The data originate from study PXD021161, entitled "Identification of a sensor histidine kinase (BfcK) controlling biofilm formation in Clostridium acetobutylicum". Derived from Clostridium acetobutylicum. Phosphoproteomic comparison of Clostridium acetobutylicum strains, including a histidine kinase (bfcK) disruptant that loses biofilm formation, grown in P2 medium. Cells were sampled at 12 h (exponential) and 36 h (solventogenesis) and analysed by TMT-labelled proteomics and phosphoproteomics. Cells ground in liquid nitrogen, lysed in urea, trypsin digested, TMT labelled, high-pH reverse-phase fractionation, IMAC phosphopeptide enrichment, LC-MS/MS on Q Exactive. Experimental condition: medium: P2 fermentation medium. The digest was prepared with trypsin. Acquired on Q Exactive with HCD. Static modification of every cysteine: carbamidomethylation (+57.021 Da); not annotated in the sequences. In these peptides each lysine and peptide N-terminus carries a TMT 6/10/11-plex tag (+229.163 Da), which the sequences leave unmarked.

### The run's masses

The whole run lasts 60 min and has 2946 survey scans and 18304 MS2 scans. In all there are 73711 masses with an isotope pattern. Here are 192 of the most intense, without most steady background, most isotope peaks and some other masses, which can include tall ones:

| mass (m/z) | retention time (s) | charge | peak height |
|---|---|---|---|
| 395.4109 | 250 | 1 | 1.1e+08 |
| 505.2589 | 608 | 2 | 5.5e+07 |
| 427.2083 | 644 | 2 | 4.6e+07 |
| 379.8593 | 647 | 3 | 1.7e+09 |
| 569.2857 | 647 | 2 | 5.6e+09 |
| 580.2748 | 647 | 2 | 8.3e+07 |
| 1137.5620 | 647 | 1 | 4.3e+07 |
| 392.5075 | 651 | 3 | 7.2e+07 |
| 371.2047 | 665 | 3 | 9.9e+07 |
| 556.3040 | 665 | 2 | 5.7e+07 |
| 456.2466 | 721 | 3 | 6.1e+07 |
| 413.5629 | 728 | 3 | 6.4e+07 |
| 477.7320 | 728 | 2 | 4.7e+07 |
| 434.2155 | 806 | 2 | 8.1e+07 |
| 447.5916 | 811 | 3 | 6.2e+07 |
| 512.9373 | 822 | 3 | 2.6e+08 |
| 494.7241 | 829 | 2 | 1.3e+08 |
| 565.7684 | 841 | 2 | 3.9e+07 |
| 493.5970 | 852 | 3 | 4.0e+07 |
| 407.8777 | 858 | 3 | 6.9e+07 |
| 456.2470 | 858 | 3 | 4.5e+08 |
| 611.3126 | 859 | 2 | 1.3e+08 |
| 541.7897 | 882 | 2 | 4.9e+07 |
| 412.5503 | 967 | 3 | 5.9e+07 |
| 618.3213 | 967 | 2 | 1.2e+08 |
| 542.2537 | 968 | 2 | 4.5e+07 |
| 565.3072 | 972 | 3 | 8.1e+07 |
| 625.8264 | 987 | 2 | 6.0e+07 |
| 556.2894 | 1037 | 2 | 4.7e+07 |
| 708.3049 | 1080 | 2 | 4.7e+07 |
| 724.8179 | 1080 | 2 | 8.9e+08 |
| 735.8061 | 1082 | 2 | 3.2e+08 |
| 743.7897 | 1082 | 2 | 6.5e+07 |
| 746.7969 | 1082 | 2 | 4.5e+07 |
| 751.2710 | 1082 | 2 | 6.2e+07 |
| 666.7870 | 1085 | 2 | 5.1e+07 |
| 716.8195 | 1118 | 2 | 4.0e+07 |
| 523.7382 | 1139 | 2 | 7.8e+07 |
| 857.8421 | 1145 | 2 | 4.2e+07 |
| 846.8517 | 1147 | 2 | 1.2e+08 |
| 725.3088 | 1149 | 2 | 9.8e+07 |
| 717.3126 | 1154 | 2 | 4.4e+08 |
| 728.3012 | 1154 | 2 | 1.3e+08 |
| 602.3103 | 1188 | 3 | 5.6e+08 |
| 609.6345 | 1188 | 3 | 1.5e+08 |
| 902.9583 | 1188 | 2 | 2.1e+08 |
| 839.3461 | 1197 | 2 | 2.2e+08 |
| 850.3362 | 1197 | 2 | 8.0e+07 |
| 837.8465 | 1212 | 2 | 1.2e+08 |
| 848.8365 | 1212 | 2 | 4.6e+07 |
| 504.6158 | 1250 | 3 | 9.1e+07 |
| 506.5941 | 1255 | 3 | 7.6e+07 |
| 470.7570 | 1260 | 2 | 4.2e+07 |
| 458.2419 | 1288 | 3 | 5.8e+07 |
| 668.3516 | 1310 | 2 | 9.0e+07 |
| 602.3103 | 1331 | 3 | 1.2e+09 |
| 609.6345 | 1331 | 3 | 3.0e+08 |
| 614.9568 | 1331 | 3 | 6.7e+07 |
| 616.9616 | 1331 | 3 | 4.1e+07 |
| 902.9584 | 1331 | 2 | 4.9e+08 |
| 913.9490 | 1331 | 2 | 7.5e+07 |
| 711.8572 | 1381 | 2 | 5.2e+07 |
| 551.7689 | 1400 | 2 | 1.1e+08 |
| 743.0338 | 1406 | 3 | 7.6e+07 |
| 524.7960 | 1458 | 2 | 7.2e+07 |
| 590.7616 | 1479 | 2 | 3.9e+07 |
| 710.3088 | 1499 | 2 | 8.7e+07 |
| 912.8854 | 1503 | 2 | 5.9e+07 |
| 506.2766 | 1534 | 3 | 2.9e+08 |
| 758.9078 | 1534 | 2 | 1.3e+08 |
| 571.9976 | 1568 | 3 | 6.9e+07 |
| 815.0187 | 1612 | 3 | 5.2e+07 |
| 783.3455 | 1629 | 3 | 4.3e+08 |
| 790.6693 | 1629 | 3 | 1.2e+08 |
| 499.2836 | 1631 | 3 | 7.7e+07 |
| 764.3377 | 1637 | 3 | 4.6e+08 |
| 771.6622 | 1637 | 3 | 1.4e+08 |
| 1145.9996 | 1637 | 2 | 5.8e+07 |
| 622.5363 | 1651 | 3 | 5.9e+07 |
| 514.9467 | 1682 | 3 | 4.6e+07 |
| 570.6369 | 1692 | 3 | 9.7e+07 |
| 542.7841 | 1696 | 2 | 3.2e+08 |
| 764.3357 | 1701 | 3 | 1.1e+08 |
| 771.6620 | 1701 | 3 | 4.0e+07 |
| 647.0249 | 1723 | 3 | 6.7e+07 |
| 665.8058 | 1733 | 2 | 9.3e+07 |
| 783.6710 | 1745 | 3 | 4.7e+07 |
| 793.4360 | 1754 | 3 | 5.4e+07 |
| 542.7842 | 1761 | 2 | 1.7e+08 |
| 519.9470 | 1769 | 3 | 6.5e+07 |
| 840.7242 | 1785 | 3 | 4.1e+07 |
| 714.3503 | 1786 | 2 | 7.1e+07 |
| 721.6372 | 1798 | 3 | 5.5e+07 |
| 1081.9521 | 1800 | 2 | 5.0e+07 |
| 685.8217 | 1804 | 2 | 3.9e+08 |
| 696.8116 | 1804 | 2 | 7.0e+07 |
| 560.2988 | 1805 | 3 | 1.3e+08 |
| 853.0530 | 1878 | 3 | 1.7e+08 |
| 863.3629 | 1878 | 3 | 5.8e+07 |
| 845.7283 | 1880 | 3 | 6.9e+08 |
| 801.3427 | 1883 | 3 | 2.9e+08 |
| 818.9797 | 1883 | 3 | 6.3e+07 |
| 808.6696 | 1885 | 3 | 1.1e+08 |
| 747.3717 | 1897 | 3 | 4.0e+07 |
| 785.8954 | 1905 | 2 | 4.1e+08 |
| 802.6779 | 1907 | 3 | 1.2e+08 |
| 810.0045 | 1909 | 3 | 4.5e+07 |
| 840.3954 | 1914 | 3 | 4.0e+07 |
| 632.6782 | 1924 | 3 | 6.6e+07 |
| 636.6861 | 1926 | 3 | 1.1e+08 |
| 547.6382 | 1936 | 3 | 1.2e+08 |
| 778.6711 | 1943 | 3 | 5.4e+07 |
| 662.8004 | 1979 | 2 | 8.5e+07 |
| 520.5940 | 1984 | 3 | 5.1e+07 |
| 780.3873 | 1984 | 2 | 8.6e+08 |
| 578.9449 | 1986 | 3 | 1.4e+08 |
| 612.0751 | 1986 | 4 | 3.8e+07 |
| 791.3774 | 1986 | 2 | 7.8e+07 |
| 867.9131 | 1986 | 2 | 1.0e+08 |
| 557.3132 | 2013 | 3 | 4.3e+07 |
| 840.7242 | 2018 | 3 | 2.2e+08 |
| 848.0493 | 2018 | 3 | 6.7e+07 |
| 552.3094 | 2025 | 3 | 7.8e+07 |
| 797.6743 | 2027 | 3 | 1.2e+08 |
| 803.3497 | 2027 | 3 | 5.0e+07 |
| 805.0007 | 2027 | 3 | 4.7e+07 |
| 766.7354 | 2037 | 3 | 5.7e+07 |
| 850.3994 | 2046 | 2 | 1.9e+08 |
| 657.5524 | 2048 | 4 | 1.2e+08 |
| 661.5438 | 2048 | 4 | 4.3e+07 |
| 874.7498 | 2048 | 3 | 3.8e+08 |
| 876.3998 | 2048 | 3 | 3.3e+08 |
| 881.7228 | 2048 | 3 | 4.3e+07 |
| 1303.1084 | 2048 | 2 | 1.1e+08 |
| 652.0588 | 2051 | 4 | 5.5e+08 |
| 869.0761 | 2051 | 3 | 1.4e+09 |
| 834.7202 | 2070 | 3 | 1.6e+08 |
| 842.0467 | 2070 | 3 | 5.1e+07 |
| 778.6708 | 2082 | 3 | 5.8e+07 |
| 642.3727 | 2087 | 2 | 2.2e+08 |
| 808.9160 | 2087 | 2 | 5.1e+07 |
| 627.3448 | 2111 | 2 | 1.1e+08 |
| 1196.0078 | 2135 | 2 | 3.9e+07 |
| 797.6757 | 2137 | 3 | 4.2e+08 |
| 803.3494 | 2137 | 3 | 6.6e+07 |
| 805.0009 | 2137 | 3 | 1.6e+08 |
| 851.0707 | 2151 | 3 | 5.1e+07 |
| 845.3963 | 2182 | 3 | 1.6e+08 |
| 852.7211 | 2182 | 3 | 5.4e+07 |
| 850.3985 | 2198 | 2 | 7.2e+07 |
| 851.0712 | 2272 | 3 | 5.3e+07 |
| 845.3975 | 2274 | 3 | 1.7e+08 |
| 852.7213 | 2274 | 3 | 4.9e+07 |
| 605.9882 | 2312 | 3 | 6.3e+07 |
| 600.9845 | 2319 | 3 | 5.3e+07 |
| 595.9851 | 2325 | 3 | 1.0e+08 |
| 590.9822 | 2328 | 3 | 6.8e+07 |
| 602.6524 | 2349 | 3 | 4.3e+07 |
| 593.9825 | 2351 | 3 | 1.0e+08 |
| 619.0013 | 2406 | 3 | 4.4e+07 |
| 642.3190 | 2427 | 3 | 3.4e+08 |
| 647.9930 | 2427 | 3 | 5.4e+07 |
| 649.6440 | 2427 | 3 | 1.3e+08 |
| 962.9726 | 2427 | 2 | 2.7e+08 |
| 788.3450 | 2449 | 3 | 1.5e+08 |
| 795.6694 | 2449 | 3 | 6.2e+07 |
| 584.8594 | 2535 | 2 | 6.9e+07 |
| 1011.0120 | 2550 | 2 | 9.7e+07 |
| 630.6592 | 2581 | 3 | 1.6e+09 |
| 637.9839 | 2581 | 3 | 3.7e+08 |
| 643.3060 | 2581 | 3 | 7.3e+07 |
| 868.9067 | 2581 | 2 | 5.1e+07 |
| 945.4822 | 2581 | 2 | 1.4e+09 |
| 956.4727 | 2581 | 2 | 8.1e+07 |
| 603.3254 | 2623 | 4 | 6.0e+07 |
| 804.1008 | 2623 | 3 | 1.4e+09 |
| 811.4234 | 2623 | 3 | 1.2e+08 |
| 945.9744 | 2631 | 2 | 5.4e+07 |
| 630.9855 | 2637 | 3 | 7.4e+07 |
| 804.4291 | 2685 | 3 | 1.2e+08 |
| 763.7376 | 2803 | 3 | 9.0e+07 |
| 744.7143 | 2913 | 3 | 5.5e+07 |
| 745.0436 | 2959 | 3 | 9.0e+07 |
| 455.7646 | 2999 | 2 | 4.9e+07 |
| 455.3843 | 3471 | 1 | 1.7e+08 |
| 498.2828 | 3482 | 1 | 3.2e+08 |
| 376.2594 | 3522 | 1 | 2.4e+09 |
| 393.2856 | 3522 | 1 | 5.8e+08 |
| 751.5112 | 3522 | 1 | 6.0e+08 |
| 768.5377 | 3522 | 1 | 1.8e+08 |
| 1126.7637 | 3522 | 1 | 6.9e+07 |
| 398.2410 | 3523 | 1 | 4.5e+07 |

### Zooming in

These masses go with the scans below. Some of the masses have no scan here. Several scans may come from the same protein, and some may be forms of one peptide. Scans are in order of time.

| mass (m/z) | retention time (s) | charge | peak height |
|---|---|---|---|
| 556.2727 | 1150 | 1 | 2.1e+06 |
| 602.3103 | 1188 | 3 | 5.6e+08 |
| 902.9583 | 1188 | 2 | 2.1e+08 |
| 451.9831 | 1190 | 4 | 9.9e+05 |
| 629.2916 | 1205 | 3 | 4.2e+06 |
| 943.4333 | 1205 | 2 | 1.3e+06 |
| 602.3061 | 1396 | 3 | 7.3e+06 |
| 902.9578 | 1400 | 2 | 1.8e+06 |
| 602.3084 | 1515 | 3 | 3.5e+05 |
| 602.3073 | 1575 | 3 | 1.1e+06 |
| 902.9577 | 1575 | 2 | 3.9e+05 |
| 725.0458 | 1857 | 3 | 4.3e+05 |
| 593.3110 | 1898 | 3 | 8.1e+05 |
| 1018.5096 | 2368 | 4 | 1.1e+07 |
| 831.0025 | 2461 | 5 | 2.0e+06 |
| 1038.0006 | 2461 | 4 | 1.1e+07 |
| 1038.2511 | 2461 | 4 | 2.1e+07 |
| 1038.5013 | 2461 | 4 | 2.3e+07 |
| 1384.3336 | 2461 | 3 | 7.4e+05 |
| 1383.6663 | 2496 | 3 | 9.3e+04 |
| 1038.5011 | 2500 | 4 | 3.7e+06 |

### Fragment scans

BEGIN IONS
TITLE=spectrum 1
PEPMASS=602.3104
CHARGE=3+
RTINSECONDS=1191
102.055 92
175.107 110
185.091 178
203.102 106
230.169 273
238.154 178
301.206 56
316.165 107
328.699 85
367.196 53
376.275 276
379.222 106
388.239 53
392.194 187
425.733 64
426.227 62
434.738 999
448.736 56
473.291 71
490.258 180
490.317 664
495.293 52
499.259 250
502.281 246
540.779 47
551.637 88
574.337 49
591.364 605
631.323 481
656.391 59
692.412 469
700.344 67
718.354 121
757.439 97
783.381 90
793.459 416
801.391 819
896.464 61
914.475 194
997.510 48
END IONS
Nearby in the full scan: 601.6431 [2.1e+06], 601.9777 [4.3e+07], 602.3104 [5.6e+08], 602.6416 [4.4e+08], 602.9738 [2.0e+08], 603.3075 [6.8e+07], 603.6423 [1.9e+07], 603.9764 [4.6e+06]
Explained peaks: 376.275: y1 +K; 490.317: y2 +N; 591.364: y3 +T; 692.412: y4 +T; 793.459: y5 +T; 301.206: b1 +A; 388.239: b2 +S; 502.281: b3 +N; 631.323: b4 +E; 718.354: b5 +S; 473.291: y2-17; 574.337: y3-17; 495.293: y7-98^2; 700.344: b5-18; 801.391: b6-98; 914.475: b7-98; 175.107: int TT-28; 185.091: int TT-18; 203.102: int TT; 102.055: imm(E); 230.169: intact tag
Likeliest peptide: ASNEST[Phospho]ITTTNK, 0.95
Protein: Probable serine/threonine-protein kinase CA_C1728 (CA_C1728, Q97IC2)

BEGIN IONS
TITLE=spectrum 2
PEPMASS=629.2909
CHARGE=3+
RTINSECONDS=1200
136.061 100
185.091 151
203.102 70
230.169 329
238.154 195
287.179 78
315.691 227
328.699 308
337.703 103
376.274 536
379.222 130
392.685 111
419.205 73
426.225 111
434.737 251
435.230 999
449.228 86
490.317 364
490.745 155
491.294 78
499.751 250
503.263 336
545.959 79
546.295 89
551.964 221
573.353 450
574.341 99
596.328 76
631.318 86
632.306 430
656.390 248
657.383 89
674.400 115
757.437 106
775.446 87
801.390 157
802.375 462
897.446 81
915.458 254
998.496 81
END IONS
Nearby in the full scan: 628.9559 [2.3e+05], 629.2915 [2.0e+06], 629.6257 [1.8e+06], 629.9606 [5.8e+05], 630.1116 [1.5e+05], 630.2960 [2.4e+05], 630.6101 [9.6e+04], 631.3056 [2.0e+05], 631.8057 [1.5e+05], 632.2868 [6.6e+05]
Explained peaks: 376.274: y1 +K; 490.317: y2 +N; 503.263: b3 +ASN[Deamidated]; 632.306: b4 +E; 573.353: y3-18; 574.341: y3-17; 287.179: y3-18^2; 674.400: y4-98; 337.703: y4-98^2; 775.446: y5-98; 802.375: b6-98; 915.458: b7-98; 230.169: intact tag
Likeliest peptide: ASN[Deamidated]EST[Phospho]ITT[Phospho]TNK, 0.80 / another sequence or form, 0.20
Protein: Probable serine/threonine-protein kinase CA_C1728 (CA_C1728, Q97IC2), if the peptide is right

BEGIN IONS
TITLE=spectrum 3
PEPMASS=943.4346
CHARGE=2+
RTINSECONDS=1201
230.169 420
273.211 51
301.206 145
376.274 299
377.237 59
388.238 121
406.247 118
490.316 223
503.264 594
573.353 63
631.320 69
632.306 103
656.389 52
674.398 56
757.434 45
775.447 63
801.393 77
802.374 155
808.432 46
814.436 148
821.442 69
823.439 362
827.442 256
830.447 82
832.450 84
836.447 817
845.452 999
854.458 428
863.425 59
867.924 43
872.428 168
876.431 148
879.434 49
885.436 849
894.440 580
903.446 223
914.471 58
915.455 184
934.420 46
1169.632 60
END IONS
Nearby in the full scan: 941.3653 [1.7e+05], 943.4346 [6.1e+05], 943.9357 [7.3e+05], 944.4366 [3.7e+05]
Compared with scan 1, the neutral mass is about 80.95 Da heavier. Recurring here: scan 1's b1, b2, y1 and y2.
Explained peaks: 376.274: y1 +K; 490.316: y2 +N; 301.206: b1 +A; 388.238: b2 +S; 503.264: b3 +N[Deamidated]; 632.306: b4 +E; 573.353: y3-18; 674.398: y4-98; 775.447: y5-98; 802.374: b6-98; 915.455: b7-98; 273.211: a1; 894.440: precursor-98^2; 934.420: precursor-18^2; 230.169: intact tag
Likeliest peptide: ASN[Deamidated]EST[Phospho]ITT[Phospho]TNK, 0.90
Protein: Probable serine/threonine-protein kinase CA_C1728 (CA_C1728, Q97IC2)

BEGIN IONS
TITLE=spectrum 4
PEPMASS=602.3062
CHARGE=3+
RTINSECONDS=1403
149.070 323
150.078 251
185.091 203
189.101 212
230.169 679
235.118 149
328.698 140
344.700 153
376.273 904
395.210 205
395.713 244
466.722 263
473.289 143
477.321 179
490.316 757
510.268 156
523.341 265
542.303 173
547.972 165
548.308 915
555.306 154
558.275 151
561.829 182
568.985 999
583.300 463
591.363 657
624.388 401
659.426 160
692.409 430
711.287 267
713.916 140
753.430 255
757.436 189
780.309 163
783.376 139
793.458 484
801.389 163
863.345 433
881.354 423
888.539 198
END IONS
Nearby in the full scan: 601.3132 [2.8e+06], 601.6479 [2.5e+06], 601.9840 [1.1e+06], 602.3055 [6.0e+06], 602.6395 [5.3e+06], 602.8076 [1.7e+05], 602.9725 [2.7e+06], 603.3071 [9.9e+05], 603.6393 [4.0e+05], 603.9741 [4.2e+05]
Same precursor as scan 1, but 4 min later. A modification may sit on another residue here, which would move the fragments between the two sites. Shared peaks include scan 1's y1, y2, y3, y4 and y5.
Explained peaks: 376.273: y1 +K; 490.316: y2 +N; 591.363: y3 +T; 692.409: y4 +T; 793.458: y5 +T; 711.287: b4; 473.289: y2-17; 780.309: b5-18; 801.389: b6-98; 881.354: b6-18; 230.169: intact tag
Likeliest peptide: AS[Phospho]NESTITTTNK, 0.98
Protein: Probable serine/threonine-protein kinase CA_C1728 (CA_C1728, Q97IC2)

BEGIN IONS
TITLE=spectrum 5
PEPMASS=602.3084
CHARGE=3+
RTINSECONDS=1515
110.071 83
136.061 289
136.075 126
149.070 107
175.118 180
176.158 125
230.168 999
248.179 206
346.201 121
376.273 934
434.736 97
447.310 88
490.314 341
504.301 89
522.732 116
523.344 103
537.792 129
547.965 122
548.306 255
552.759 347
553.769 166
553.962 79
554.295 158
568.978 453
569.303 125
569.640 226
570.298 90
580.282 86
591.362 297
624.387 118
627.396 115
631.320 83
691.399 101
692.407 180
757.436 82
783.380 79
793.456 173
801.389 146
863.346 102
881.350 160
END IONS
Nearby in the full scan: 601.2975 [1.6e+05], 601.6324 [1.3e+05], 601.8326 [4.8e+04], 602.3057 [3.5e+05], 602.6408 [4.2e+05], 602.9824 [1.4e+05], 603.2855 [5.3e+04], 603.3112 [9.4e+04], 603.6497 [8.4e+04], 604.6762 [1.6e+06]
Same precursor as scan 1, but 5 min later. A modification may sit on another residue here, which would move the fragments between the two sites. Shared peaks include that scan's b4, y1, y2, y3, y4 and y5.
Explained peaks: 376.273: y1 +K; 490.314: y2 +N; 591.362: y3 +T; 692.407: y4 +T; 793.456: y5 +T; 504.301: y7^2 +TI; 631.320: b4; 801.389: b6-98; 881.350: b6-18; 569.640: precursor-98^3; 230.168: intact tag
Likeliest peptide: ASNES[Phospho]TITTTNK, 0.75 / ASNEST[Phospho]ITTTNK, 0.20
Protein: Probable serine/threonine-protein kinase CA_C1728 (CA_C1728, Q97IC2)

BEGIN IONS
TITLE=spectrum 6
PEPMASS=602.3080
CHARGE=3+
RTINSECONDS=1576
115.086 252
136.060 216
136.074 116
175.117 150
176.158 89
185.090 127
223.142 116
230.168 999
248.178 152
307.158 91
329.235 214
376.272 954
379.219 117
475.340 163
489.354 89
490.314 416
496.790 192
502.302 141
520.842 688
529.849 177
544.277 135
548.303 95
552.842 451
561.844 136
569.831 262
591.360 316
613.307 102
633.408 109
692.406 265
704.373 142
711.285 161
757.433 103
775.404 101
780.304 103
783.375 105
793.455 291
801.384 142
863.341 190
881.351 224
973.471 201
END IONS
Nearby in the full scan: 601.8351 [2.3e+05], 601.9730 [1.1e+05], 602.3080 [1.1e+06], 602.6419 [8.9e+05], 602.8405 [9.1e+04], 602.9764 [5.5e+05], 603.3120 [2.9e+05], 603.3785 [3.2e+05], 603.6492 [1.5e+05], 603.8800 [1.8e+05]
Same precursor as scan 4, but 3 min later. Shared peaks include scan 4's b4, y1, y2, y3, y4 and y5.
Explained peaks: 376.272: y1 +K; 490.314: y2 +N; 591.360: y3 +T; 692.406: y4 +T; 793.455: y5 +T; 711.285: b4; 613.307: b4-98; 780.304: b5-18; 801.384: b6-98; 881.351: b6-18; 230.168: intact tag
Likeliest peptide: AS[Phospho]NESTITTTNK, 0.99
Protein: Probable serine/threonine-protein kinase CA_C1728 (CA_C1728, Q97IC2)

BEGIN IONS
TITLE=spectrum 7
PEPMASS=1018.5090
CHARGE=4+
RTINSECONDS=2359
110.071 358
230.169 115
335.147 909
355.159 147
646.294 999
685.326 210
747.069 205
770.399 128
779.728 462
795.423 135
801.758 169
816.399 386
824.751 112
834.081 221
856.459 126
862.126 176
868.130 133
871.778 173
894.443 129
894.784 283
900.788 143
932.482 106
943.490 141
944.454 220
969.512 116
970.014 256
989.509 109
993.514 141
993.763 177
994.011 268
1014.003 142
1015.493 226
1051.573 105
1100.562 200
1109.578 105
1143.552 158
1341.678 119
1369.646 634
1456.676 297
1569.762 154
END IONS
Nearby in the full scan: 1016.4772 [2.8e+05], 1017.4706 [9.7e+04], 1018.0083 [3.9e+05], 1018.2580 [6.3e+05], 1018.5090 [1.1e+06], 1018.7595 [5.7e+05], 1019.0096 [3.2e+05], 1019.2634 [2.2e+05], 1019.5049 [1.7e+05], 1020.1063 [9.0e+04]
Explained peaks: 335.147: y2 +CR; 646.294: y5 +PVD; 816.399: y7 +GI; 944.454: y8 +Q; 1015.493: y9 +A; 1143.552: y10 +Q; 1369.646: y12 +PE; 685.326: y12^2; 1456.676: y13 +S; 1569.762: y14 +L; 932.482: b7; 943.490: b13^2; 1100.562: b17^2; 779.728: b18^3 +H; 834.081: b19^3 +Y; 871.778: b20^3 +L; 900.788: b21^3 +S; 1051.573: b17-98^2; 1341.678: b21-18^2; 993.514: precursor-98^4; 355.159: int PEQ; 110.071: imm(H); 230.169: intact tag; 993.763: precursor-98^4 13C; 994.011: precursor-98^4 13C2
Likeliest peptide: ASNESTITT[Phospho]TNKVVGSAHYLSPEQAQGIPVDCR as its M+2 isotope, 0.20 / ASNESTITTT[Phospho]NKVVGSAHYLSPEQAQGIPVDCR as its M+2 isotope, 0.15 / ASNESTIT[Phospho]TTNKVVGSAHYLSPEQAQGIPVDCR as its M+2 isotope, 0.15 / ASNES[Phospho]TITTTNKVVGSAHYLSPEQAQGIPVDCR as its M+2 isotope, 0.15 / another sequence or form, 0.35
Protein: Probable serine/threonine-protein kinase CA_C1728 (CA_C1728, Q97IC2), if the peptide is right

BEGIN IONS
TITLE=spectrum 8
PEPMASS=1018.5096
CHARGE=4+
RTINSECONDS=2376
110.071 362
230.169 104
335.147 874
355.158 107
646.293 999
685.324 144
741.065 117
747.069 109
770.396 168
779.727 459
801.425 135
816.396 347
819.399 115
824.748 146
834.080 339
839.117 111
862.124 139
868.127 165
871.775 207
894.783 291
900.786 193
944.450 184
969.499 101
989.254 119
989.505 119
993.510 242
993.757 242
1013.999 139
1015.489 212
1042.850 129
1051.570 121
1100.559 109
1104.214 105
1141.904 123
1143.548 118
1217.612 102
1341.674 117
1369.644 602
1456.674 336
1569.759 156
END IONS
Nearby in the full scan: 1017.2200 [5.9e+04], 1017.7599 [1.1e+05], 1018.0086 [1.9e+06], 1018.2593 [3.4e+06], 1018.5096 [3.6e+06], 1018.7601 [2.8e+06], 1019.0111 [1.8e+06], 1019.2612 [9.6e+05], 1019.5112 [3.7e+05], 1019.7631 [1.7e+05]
Explained peaks: 335.147: y2 +CR; 646.293: y5 +PVD; 816.396: y7 +GI; 944.450: y8 +Q; 1015.489: y9 +A; 1143.548: y10 +Q; 1369.644: y12 +PE; 685.324: y12^2; 1456.674: y13 +S; 1569.759: y14 +L; 819.399: b6; 1100.559: b17^2; 779.727: b18^3 +H; 834.080: b19^3 +Y; 871.775: b20^3 +L; 900.786: b21^3 +S; 1104.214: b27^3; 1141.904: b28^3 +I; 1217.612: b10-98; 1051.570: b17-98^2; 1341.674: b21-18^2; 993.510: precursor-98^4; 355.158: int PEQ; 110.071: imm(H); 230.169: intact tag; 993.757: precursor-98^4 13C
Likeliest peptide: ASNESTITT[Phospho]TNKVVGSAHYLSPEQAQGIPVDCR as its M+2 isotope, 0.25 / ASNESTIT[Phospho]TTNKVVGSAHYLSPEQAQGIPVDCR as its M+2 isotope, 0.20 / ASNESTITTT[Phospho]NKVVGSAHYLSPEQAQGIPVDCR as its M+2 isotope, 0.20 / ASNESTITTTNKVVGS[Phospho]AHYLSPEQAQGIPVDCR as its M+2 isotope, 0.10 / another sequence or form, 0.25
Protein: Probable serine/threonine-protein kinase CA_C1728 (CA_C1728, Q97IC2), if the peptide is right

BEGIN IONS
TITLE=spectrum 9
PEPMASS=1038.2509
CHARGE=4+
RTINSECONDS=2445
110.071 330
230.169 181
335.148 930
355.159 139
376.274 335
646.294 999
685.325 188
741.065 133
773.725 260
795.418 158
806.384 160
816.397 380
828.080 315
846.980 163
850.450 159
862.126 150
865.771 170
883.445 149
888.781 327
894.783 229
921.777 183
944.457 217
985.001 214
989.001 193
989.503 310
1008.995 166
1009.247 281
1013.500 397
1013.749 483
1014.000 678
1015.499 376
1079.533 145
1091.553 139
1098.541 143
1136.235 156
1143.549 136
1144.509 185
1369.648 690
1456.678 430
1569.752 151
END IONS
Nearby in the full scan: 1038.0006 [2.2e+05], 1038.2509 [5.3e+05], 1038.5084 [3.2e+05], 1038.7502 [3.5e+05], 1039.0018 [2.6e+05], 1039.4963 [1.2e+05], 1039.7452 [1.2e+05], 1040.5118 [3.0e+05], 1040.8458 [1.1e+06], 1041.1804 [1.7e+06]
Explained peaks: 335.148: y2 +CR; 646.294: y5 +PVD; 816.397: y7 +GI; 944.457: y8 +Q; 1015.499: y9 +A; 1143.549: y10 +Q; 1369.648: y12 +PE; 685.325: y12^2; 1456.678: y13 +S; 1569.752: y14 +L; 806.384: b18^3; 1091.553: b17-98^2; 1013.500: precursor-98^4; 355.159: int PEQ; 110.071: imm(H); 230.169: intact tag; 1013.749: precursor-98^4 13C; 1014.000: precursor-98^4 13C2
Likeliest peptide: AS[Phospho]NES[Phospho]TITTTNKVVGSAHYLSPEQAQGIPVDCR as its M+1 isotope, 0.15 / ASNES[Phospho]TITTTNKVVGS[Phospho]AHYLSPEQAQGIPVDCR as its M+1 isotope, 0.10 / ASNES[Phospho]T[Phospho]ITTTNKVVGSAHYLSPEQAQGIPVDCR as its M+1 isotope, 0.10 / ASNES[Phospho]TITTT[Phospho]NKVVGSAHYLSPEQAQGIPVDCR as its M+1 isotope, 0.05 / another sequence or form, 0.60
Protein: Probable serine/threonine-protein kinase CA_C1728 (CA_C1728, Q97IC2), if the peptide is right

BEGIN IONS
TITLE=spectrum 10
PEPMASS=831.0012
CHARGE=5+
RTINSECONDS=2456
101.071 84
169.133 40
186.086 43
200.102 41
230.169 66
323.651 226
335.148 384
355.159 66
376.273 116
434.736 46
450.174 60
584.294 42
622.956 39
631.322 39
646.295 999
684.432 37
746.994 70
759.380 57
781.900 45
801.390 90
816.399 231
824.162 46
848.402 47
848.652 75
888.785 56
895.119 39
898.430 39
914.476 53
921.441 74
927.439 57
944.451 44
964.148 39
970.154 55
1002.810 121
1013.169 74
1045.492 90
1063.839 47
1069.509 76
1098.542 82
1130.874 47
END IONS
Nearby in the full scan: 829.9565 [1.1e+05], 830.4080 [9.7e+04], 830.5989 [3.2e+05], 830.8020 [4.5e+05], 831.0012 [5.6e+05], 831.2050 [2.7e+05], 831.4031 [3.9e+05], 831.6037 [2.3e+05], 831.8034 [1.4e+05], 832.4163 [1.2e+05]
Explained peaks: 335.148: y2 +CR; 450.174: y3 +D; 646.295: y5 +PV; 323.651: y5^2; 759.380: y6 +I; 816.399: y7 +G; 944.451: y8 +Q; 631.322: b4; 927.439: b21^3; 1002.810: b23^3 +PE; 1045.492: b24^3 +Q; 1130.874: b27^3 +AQG; 801.390: b6-98; 914.476: b7-98; 186.086: int QG; 200.102: int QA; 355.159: int PEQ; 101.071: imm(Q); 230.169: intact tag
Likeliest peptide: ASNES[Phospho]TITTTNKVVGSAHYLS[Phospho]PEQAQGIPVDCR as its M+2 isotope, 0.25 / ASNEST[Phospho]ITTTNKVVGSAHYLS[Phospho]PEQAQGIPVDCR as its M+2 isotope, 0.15 / ASNES[Phospho]TITTTNKVVGS[Phospho]AHYLSPEQAQGIPVDCR as its M+2 isotope, 0.05 / another sequence or form, 0.55
Protein: Probable serine/threonine-protein kinase CA_C1728 (CA_C1728, Q97IC2), if the peptide is right

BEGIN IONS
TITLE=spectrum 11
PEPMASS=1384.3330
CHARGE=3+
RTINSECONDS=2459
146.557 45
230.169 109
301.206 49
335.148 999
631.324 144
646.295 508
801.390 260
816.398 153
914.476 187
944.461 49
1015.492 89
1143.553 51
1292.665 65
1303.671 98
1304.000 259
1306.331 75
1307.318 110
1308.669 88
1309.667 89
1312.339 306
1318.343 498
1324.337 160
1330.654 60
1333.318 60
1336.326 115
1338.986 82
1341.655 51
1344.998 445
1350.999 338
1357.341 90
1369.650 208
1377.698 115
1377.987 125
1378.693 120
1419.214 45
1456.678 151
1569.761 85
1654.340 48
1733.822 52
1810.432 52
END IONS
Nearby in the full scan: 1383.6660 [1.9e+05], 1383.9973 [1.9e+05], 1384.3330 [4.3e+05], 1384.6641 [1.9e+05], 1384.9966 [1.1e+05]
Explained peaks: 335.148: y2 +CR; 646.295: y5 +PVD; 816.398: y7 +GI; 944.461: y8 +Q; 1015.492: y9 +A; 1143.553: y10 +Q; 1369.650: y12 +PE; 1456.678: y13 +S; 1569.761: y14 +L; 1377.698: y23^2; 301.206: b1 +A; 631.324: b4 +SNE; 1419.214: y24-98^2; 801.390: b6-98; 914.476: b7-98; 1350.999: precursor-98^3; 1377.987: precursor-17^3; 230.169: intact tag
Likeliest peptide: ASNES[Phospho]TITTT[Phospho]NKVVGSAHYLSPEQAQGIPVDCR as its M+2 isotope, 0.15 / ASNEST[Phospho]ITTT[Phospho]NKVVGSAHYLSPEQAQGIPVDCR as its M+2 isotope, 0.10 / ASNES[Phospho]TITTTNKVVGS[Phospho]AHYLSPEQAQGIPVDCR as its M+2 isotope, 0.10 / ASNEST[Phospho]ITTTNKVVGS[Phospho]AHYLSPEQAQGIPVDCR as its M+2 isotope, 0.05 / another sequence or form, 0.60
Protein: Probable serine/threonine-protein kinase CA_C1728 (CA_C1728, Q97IC2), if the peptide is right

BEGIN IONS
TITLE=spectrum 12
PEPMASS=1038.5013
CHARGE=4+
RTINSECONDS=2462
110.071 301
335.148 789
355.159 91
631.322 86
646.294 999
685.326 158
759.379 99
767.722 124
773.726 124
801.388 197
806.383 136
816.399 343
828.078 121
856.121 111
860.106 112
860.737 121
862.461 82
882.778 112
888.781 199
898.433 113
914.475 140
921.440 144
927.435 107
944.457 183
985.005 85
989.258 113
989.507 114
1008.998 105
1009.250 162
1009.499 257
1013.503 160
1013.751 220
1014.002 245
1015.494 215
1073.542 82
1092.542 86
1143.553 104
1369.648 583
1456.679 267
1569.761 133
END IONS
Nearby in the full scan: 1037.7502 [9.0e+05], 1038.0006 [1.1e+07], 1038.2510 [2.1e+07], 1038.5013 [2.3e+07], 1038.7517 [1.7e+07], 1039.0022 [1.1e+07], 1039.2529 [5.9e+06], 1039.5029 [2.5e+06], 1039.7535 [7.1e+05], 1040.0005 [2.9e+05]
Explained peaks: 335.148: y2 +CR; 646.294: y5 +PVD; 759.379: y6 +I; 816.399: y7 +G; 944.457: y8 +Q; 1015.494: y9 +A; 1143.553: y10 +Q; 1369.648: y12 +PE; 685.326: y12^2; 1456.679: y13 +S; 1569.761: y14 +L; 631.322: b4; 806.383: b18^3; 860.737: b19^3 +Y; 898.433: b20^3 +L; 927.435: b21^3 +S; 801.388: b6-98; 914.475: b7-98; 1013.503: precursor-98^4; 355.159: int PEQ; 110.071: imm(H); 1013.751: precursor-98^4 13C; 1014.002: precursor-98^4 13C2
Likeliest peptide: ASNES[Phospho]TITT[Phospho]TNKVVGSAHYLSPEQAQGIPVDCR as its M+2 isotope, 0.10 / ASNES[Phospho]TITTTNKVVGS[Phospho]AHYLSPEQAQGIPVDCR as its M+2 isotope, 0.10 / ASNES[Phospho]TITTT[Phospho]NKVVGSAHYLSPEQAQGIPVDCR as its M+2 isotope, 0.10 / ASNES[Phospho]TIT[Phospho]TTNKVVGSAHYLSPEQAQGIPVDCR as its M+2 isotope, 0.10 / another sequence or form, 0.60
Protein: Probable serine/threonine-protein kinase CA_C1728 (CA_C1728, Q97IC2), if the peptide is right

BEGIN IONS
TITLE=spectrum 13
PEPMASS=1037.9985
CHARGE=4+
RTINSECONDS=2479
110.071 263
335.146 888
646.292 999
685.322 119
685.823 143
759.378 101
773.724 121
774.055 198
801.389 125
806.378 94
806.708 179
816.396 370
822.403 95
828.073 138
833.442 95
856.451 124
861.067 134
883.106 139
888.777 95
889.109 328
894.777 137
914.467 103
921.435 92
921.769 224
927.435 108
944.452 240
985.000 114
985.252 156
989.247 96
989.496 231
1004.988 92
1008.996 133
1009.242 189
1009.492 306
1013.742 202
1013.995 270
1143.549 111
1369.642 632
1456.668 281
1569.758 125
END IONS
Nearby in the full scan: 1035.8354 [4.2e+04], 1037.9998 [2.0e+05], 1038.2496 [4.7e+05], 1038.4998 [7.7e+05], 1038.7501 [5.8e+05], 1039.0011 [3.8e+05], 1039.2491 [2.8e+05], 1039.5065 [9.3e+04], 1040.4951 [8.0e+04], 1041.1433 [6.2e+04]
Explained peaks: 335.146: y2 +CR; 646.292: y5 +PVD; 759.378: y6 +I; 816.396: y7 +G; 944.452: y8 +Q; 1143.549: y10 +QA; 1369.642: y12 +PE; 685.322: y12^2; 1456.668: y13 +S; 1569.758: y14 +L; 806.378: b18^3; 927.435: b21^3 +YLS; 801.389: b6-98; 914.467: b7-98; 110.071: imm(H); 685.823: y12^2 13C; 806.708: b18^3 13C
Likeliest peptide: AS[Phospho]NESTITTTNKVVGS[Phospho]AHYLSPEQAQGIPVDCR, 0.10 / ASNES[Phospho]TITTTNKVVGS[Phospho]AHYLSPEQAQGIPVDCR, 0.10 / AS[Phospho]NESTITT[Phospho]TNKVVGSAHYLSPEQAQGIPVDCR, 0.05 / ASNES[Phospho]TITT[Phospho]TNKVVGSAHYLSPEQAQGIPVDCR, 0.05 / another sequence or form, 0.70
Protein: Probable serine/threonine-protein kinase CA_C1728 (CA_C1728, Q97IC2), if the peptide is right

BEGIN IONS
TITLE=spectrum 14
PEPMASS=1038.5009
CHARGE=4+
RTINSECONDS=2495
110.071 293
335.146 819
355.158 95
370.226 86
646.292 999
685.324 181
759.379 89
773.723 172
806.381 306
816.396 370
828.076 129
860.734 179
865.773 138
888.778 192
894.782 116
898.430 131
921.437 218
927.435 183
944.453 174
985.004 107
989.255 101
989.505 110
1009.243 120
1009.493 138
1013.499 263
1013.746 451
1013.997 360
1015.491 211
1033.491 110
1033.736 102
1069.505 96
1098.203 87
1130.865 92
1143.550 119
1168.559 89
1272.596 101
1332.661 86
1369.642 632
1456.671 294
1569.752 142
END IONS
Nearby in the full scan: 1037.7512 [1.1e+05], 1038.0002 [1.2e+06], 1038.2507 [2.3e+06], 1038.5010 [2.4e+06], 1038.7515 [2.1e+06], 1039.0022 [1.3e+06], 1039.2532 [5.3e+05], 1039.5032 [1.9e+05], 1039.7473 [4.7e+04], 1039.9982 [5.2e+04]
Explained peaks: 335.146: y2 +CR; 646.292: y5 +PVD; 759.379: y6 +I; 816.396: y7 +G; 944.453: y8 +Q; 1015.491: y9 +A; 1143.550: y10 +Q; 1272.596: y11 +E; 1369.642: y12 +P; 685.324: y12^2; 1456.671: y13 +S; 1569.752: y14 +L; 806.381: b18^3; 860.734: b19^3 +Y; 898.430: b20^3 +L; 927.435: b21^3 +S; 1130.865: b27^3; 1168.559: b28^3 +I; 370.226: b2-98; 1013.499: precursor-98^4; 1033.491: precursor-18^4; 1033.736: precursor-17^4; 355.158: int PEQ; 110.071: imm(H); 1013.746: precursor-98^4 13C; 1013.997: precursor-98^4 13C2
Likeliest peptide: AS[Phospho]NES[Phospho]TITTTNKVVGSAHYLSPEQAQGIPVDCR as its M+2 isotope, 0.15 / AS[Phospho]NESTITTTNKVVGS[Phospho]AHYLSPEQAQGIPVDCR as its M+2 isotope, 0.10 / AS[Phospho]NEST[Phospho]ITTTNKVVGSAHYLSPEQAQGIPVDCR as its M+2 isotope, 0.05 / AS[Phospho]NESTITTT[Phospho]NKVVGSAHYLSPEQAQGIPVDCR as its M+2 isotope, 0.05 / another sequence or form, 0.65
Protein: Probable serine/threonine-protein kinase CA_C1728 (CA_C1728, Q97IC2), if the peptide is right

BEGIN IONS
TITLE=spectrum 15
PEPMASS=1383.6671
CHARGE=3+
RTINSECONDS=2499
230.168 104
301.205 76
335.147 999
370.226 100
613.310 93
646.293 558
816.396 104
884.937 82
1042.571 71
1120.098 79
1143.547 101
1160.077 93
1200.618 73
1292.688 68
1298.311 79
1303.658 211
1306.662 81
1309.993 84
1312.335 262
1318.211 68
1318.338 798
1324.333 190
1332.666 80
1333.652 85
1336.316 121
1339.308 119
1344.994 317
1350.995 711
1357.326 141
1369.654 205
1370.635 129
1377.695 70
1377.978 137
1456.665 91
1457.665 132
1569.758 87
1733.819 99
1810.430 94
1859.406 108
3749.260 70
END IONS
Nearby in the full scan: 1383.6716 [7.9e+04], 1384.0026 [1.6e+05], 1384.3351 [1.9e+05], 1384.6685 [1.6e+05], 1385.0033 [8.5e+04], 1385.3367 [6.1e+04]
Explained peaks: 335.147: y2 +CR; 646.293: y5 +PVD; 816.396: y7 +GI; 1143.547: y10 +QAQ; 1456.665: y13 +SPE; 1569.758: y14 +L; 1377.695: y23^2; 301.205: b1 +A; 370.226: b2-98; 613.310: b4-98; 884.937: b12-98^2; 1160.077: b18-98^2; 1350.995: precursor-98^3; 1377.978: precursor-17^3; 230.168: intact tag; 1457.665: y13 13C
Likeliest peptide: AS[Phospho]NES[Phospho]TITTTNKVVGSAHYLSPEQAQGIPVDCR, 0.20 / AS[Phospho]NESTITTT[Phospho]NKVVGSAHYLSPEQAQGIPVDCR, 0.20 / AS[Phospho]NEST[Phospho]ITTTNKVVGSAHYLSPEQAQGIPVDCR, 0.20 / AS[Phospho]NESTIT[Phospho]TTNKVVGSAHYLSPEQAQGIPVDCR, 0.15 / another sequence or form, 0.25
Protein: Probable serine/threonine-protein kinase CA_C1728 (CA_C1728, Q97IC2), if the peptide is right

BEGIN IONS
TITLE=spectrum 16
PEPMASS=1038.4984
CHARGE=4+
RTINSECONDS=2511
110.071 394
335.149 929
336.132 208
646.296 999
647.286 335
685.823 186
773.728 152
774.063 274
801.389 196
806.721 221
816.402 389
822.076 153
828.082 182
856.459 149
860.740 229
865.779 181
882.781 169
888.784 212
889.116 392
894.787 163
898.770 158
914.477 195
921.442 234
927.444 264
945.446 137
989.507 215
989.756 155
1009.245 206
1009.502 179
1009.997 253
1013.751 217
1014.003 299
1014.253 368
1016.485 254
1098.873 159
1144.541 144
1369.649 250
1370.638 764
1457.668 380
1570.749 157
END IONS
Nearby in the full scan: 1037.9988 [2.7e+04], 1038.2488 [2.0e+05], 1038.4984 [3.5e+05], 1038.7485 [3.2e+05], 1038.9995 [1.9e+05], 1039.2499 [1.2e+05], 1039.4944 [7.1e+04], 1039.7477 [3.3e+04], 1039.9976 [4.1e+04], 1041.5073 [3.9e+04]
Explained peaks: 335.149: y2 +CR; 646.296: y5 +PVD; 816.402: y7 +GI; 945.446: y8 +Q[Deamidated]; 1016.485: y9 +A; 1144.541: y10 +Q; 1370.638: y12 +PE; 685.823: y12^2; 1457.668: y13 +S; 1570.749: y14 +L; 860.740: b19^3; 927.444: b21^3 +LS; 801.389: b6-18; 914.477: b7-18; 1013.751: precursor-98^4; 110.071: imm(H); 1014.003: precursor-98^4 13C; 1014.253: precursor-98^4 13C2
Likeliest peptide: ASNESTIT[Phospho]T[Phospho]TNKVVGSAHYLSPEQAQ[Deamidated]GIPVDCR as its M+1 isotope, 0.90
Protein: Probable serine/threonine-protein kinase CA_C1728 (CA_C1728, Q97IC2)

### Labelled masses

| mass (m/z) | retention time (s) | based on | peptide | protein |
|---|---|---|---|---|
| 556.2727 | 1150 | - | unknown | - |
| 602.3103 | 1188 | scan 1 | ASNEST[Phospho]ITTTNK | CA_C1728 |
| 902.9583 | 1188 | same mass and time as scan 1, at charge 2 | ASNEST[Phospho]ITTTNK | CA_C1728 |
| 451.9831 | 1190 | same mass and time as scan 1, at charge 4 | ASNEST[Phospho]ITTTNK | CA_C1728 |
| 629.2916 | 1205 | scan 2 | ASN[Deamidated]EST[Phospho]ITT[Phospho]TNK (uncertain) | CA_C1728, if the peptide is right |
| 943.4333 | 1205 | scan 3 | ASN[Deamidated]EST[Phospho]ITT[Phospho]TNK | CA_C1728 |
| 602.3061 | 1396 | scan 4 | AS[Phospho]NESTITTTNK | CA_C1728 |
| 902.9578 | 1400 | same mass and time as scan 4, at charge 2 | AS[Phospho]NESTITTTNK | CA_C1728 |
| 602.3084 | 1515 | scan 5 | ASNES[Phospho]TITTTNK (site uncertain) | CA_C1728 |
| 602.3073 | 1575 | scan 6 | AS[Phospho]NESTITTTNK | CA_C1728 |
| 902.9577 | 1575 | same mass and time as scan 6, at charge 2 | AS[Phospho]NESTITTTNK | CA_C1728 |
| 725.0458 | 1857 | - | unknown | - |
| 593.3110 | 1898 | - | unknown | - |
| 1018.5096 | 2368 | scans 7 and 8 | ASNESTITT[Phospho]TNKVVGSAHYLSPEQAQGIPVDCR as its M+2 isotope (only a guess) | CA_C1728, if the peptide is right |
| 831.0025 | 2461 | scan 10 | ASNES[Phospho]TITTTNKVVGSAHYLS[Phospho]PEQAQGIPVDCR as its M+2 isotope (only a guess) | CA_C1728, if the peptide is right |
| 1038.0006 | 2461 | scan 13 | AS[Phospho]NESTITTTNKVVGS[Phospho]AHYLSPEQAQGIPVDCR (only a guess) | CA_C1728, if the peptide is right |
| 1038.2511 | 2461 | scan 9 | AS[Phospho]NES[Phospho]TITTTNKVVGSAHYLSPEQAQGIPVDCR as its M+1 isotope (only a guess) | CA_C1728, if the peptide is right |
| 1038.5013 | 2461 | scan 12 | ASNES[Phospho]TITT[Phospho]TNKVVGSAHYLSPEQAQGIPVDCR as its M+2 isotope (only a guess) | CA_C1728, if the peptide is right |
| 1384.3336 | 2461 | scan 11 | ASNES[Phospho]TITTT[Phospho]NKVVGSAHYLSPEQAQGIPVDCR as its M+2 isotope (only a guess) | CA_C1728, if the peptide is right |
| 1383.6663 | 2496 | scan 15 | AS[Phospho]NES[Phospho]TITTTNKVVGSAHYLSPEQAQGIPVDCR (only a guess) | CA_C1728, if the peptide is right |
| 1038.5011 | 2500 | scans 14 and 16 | ASNESTIT[Phospho]T[Phospho]TNKVVGSAHYLSPEQAQ[Deamidated]GIPVDCR as its M+1 isotope | CA_C1728 |

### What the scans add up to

- Scans 1, 3, 4, 5, 6 and 16: 2 peptides of Probable serine/threonine-protein kinase CA_C1728 (CA_C1728, Q97IC2). These scans cover residues 157-189 of its 657 residues. Scans 2, 7, 8, 9, 10, 11, 12, 13, 14 and 15 may belong here too.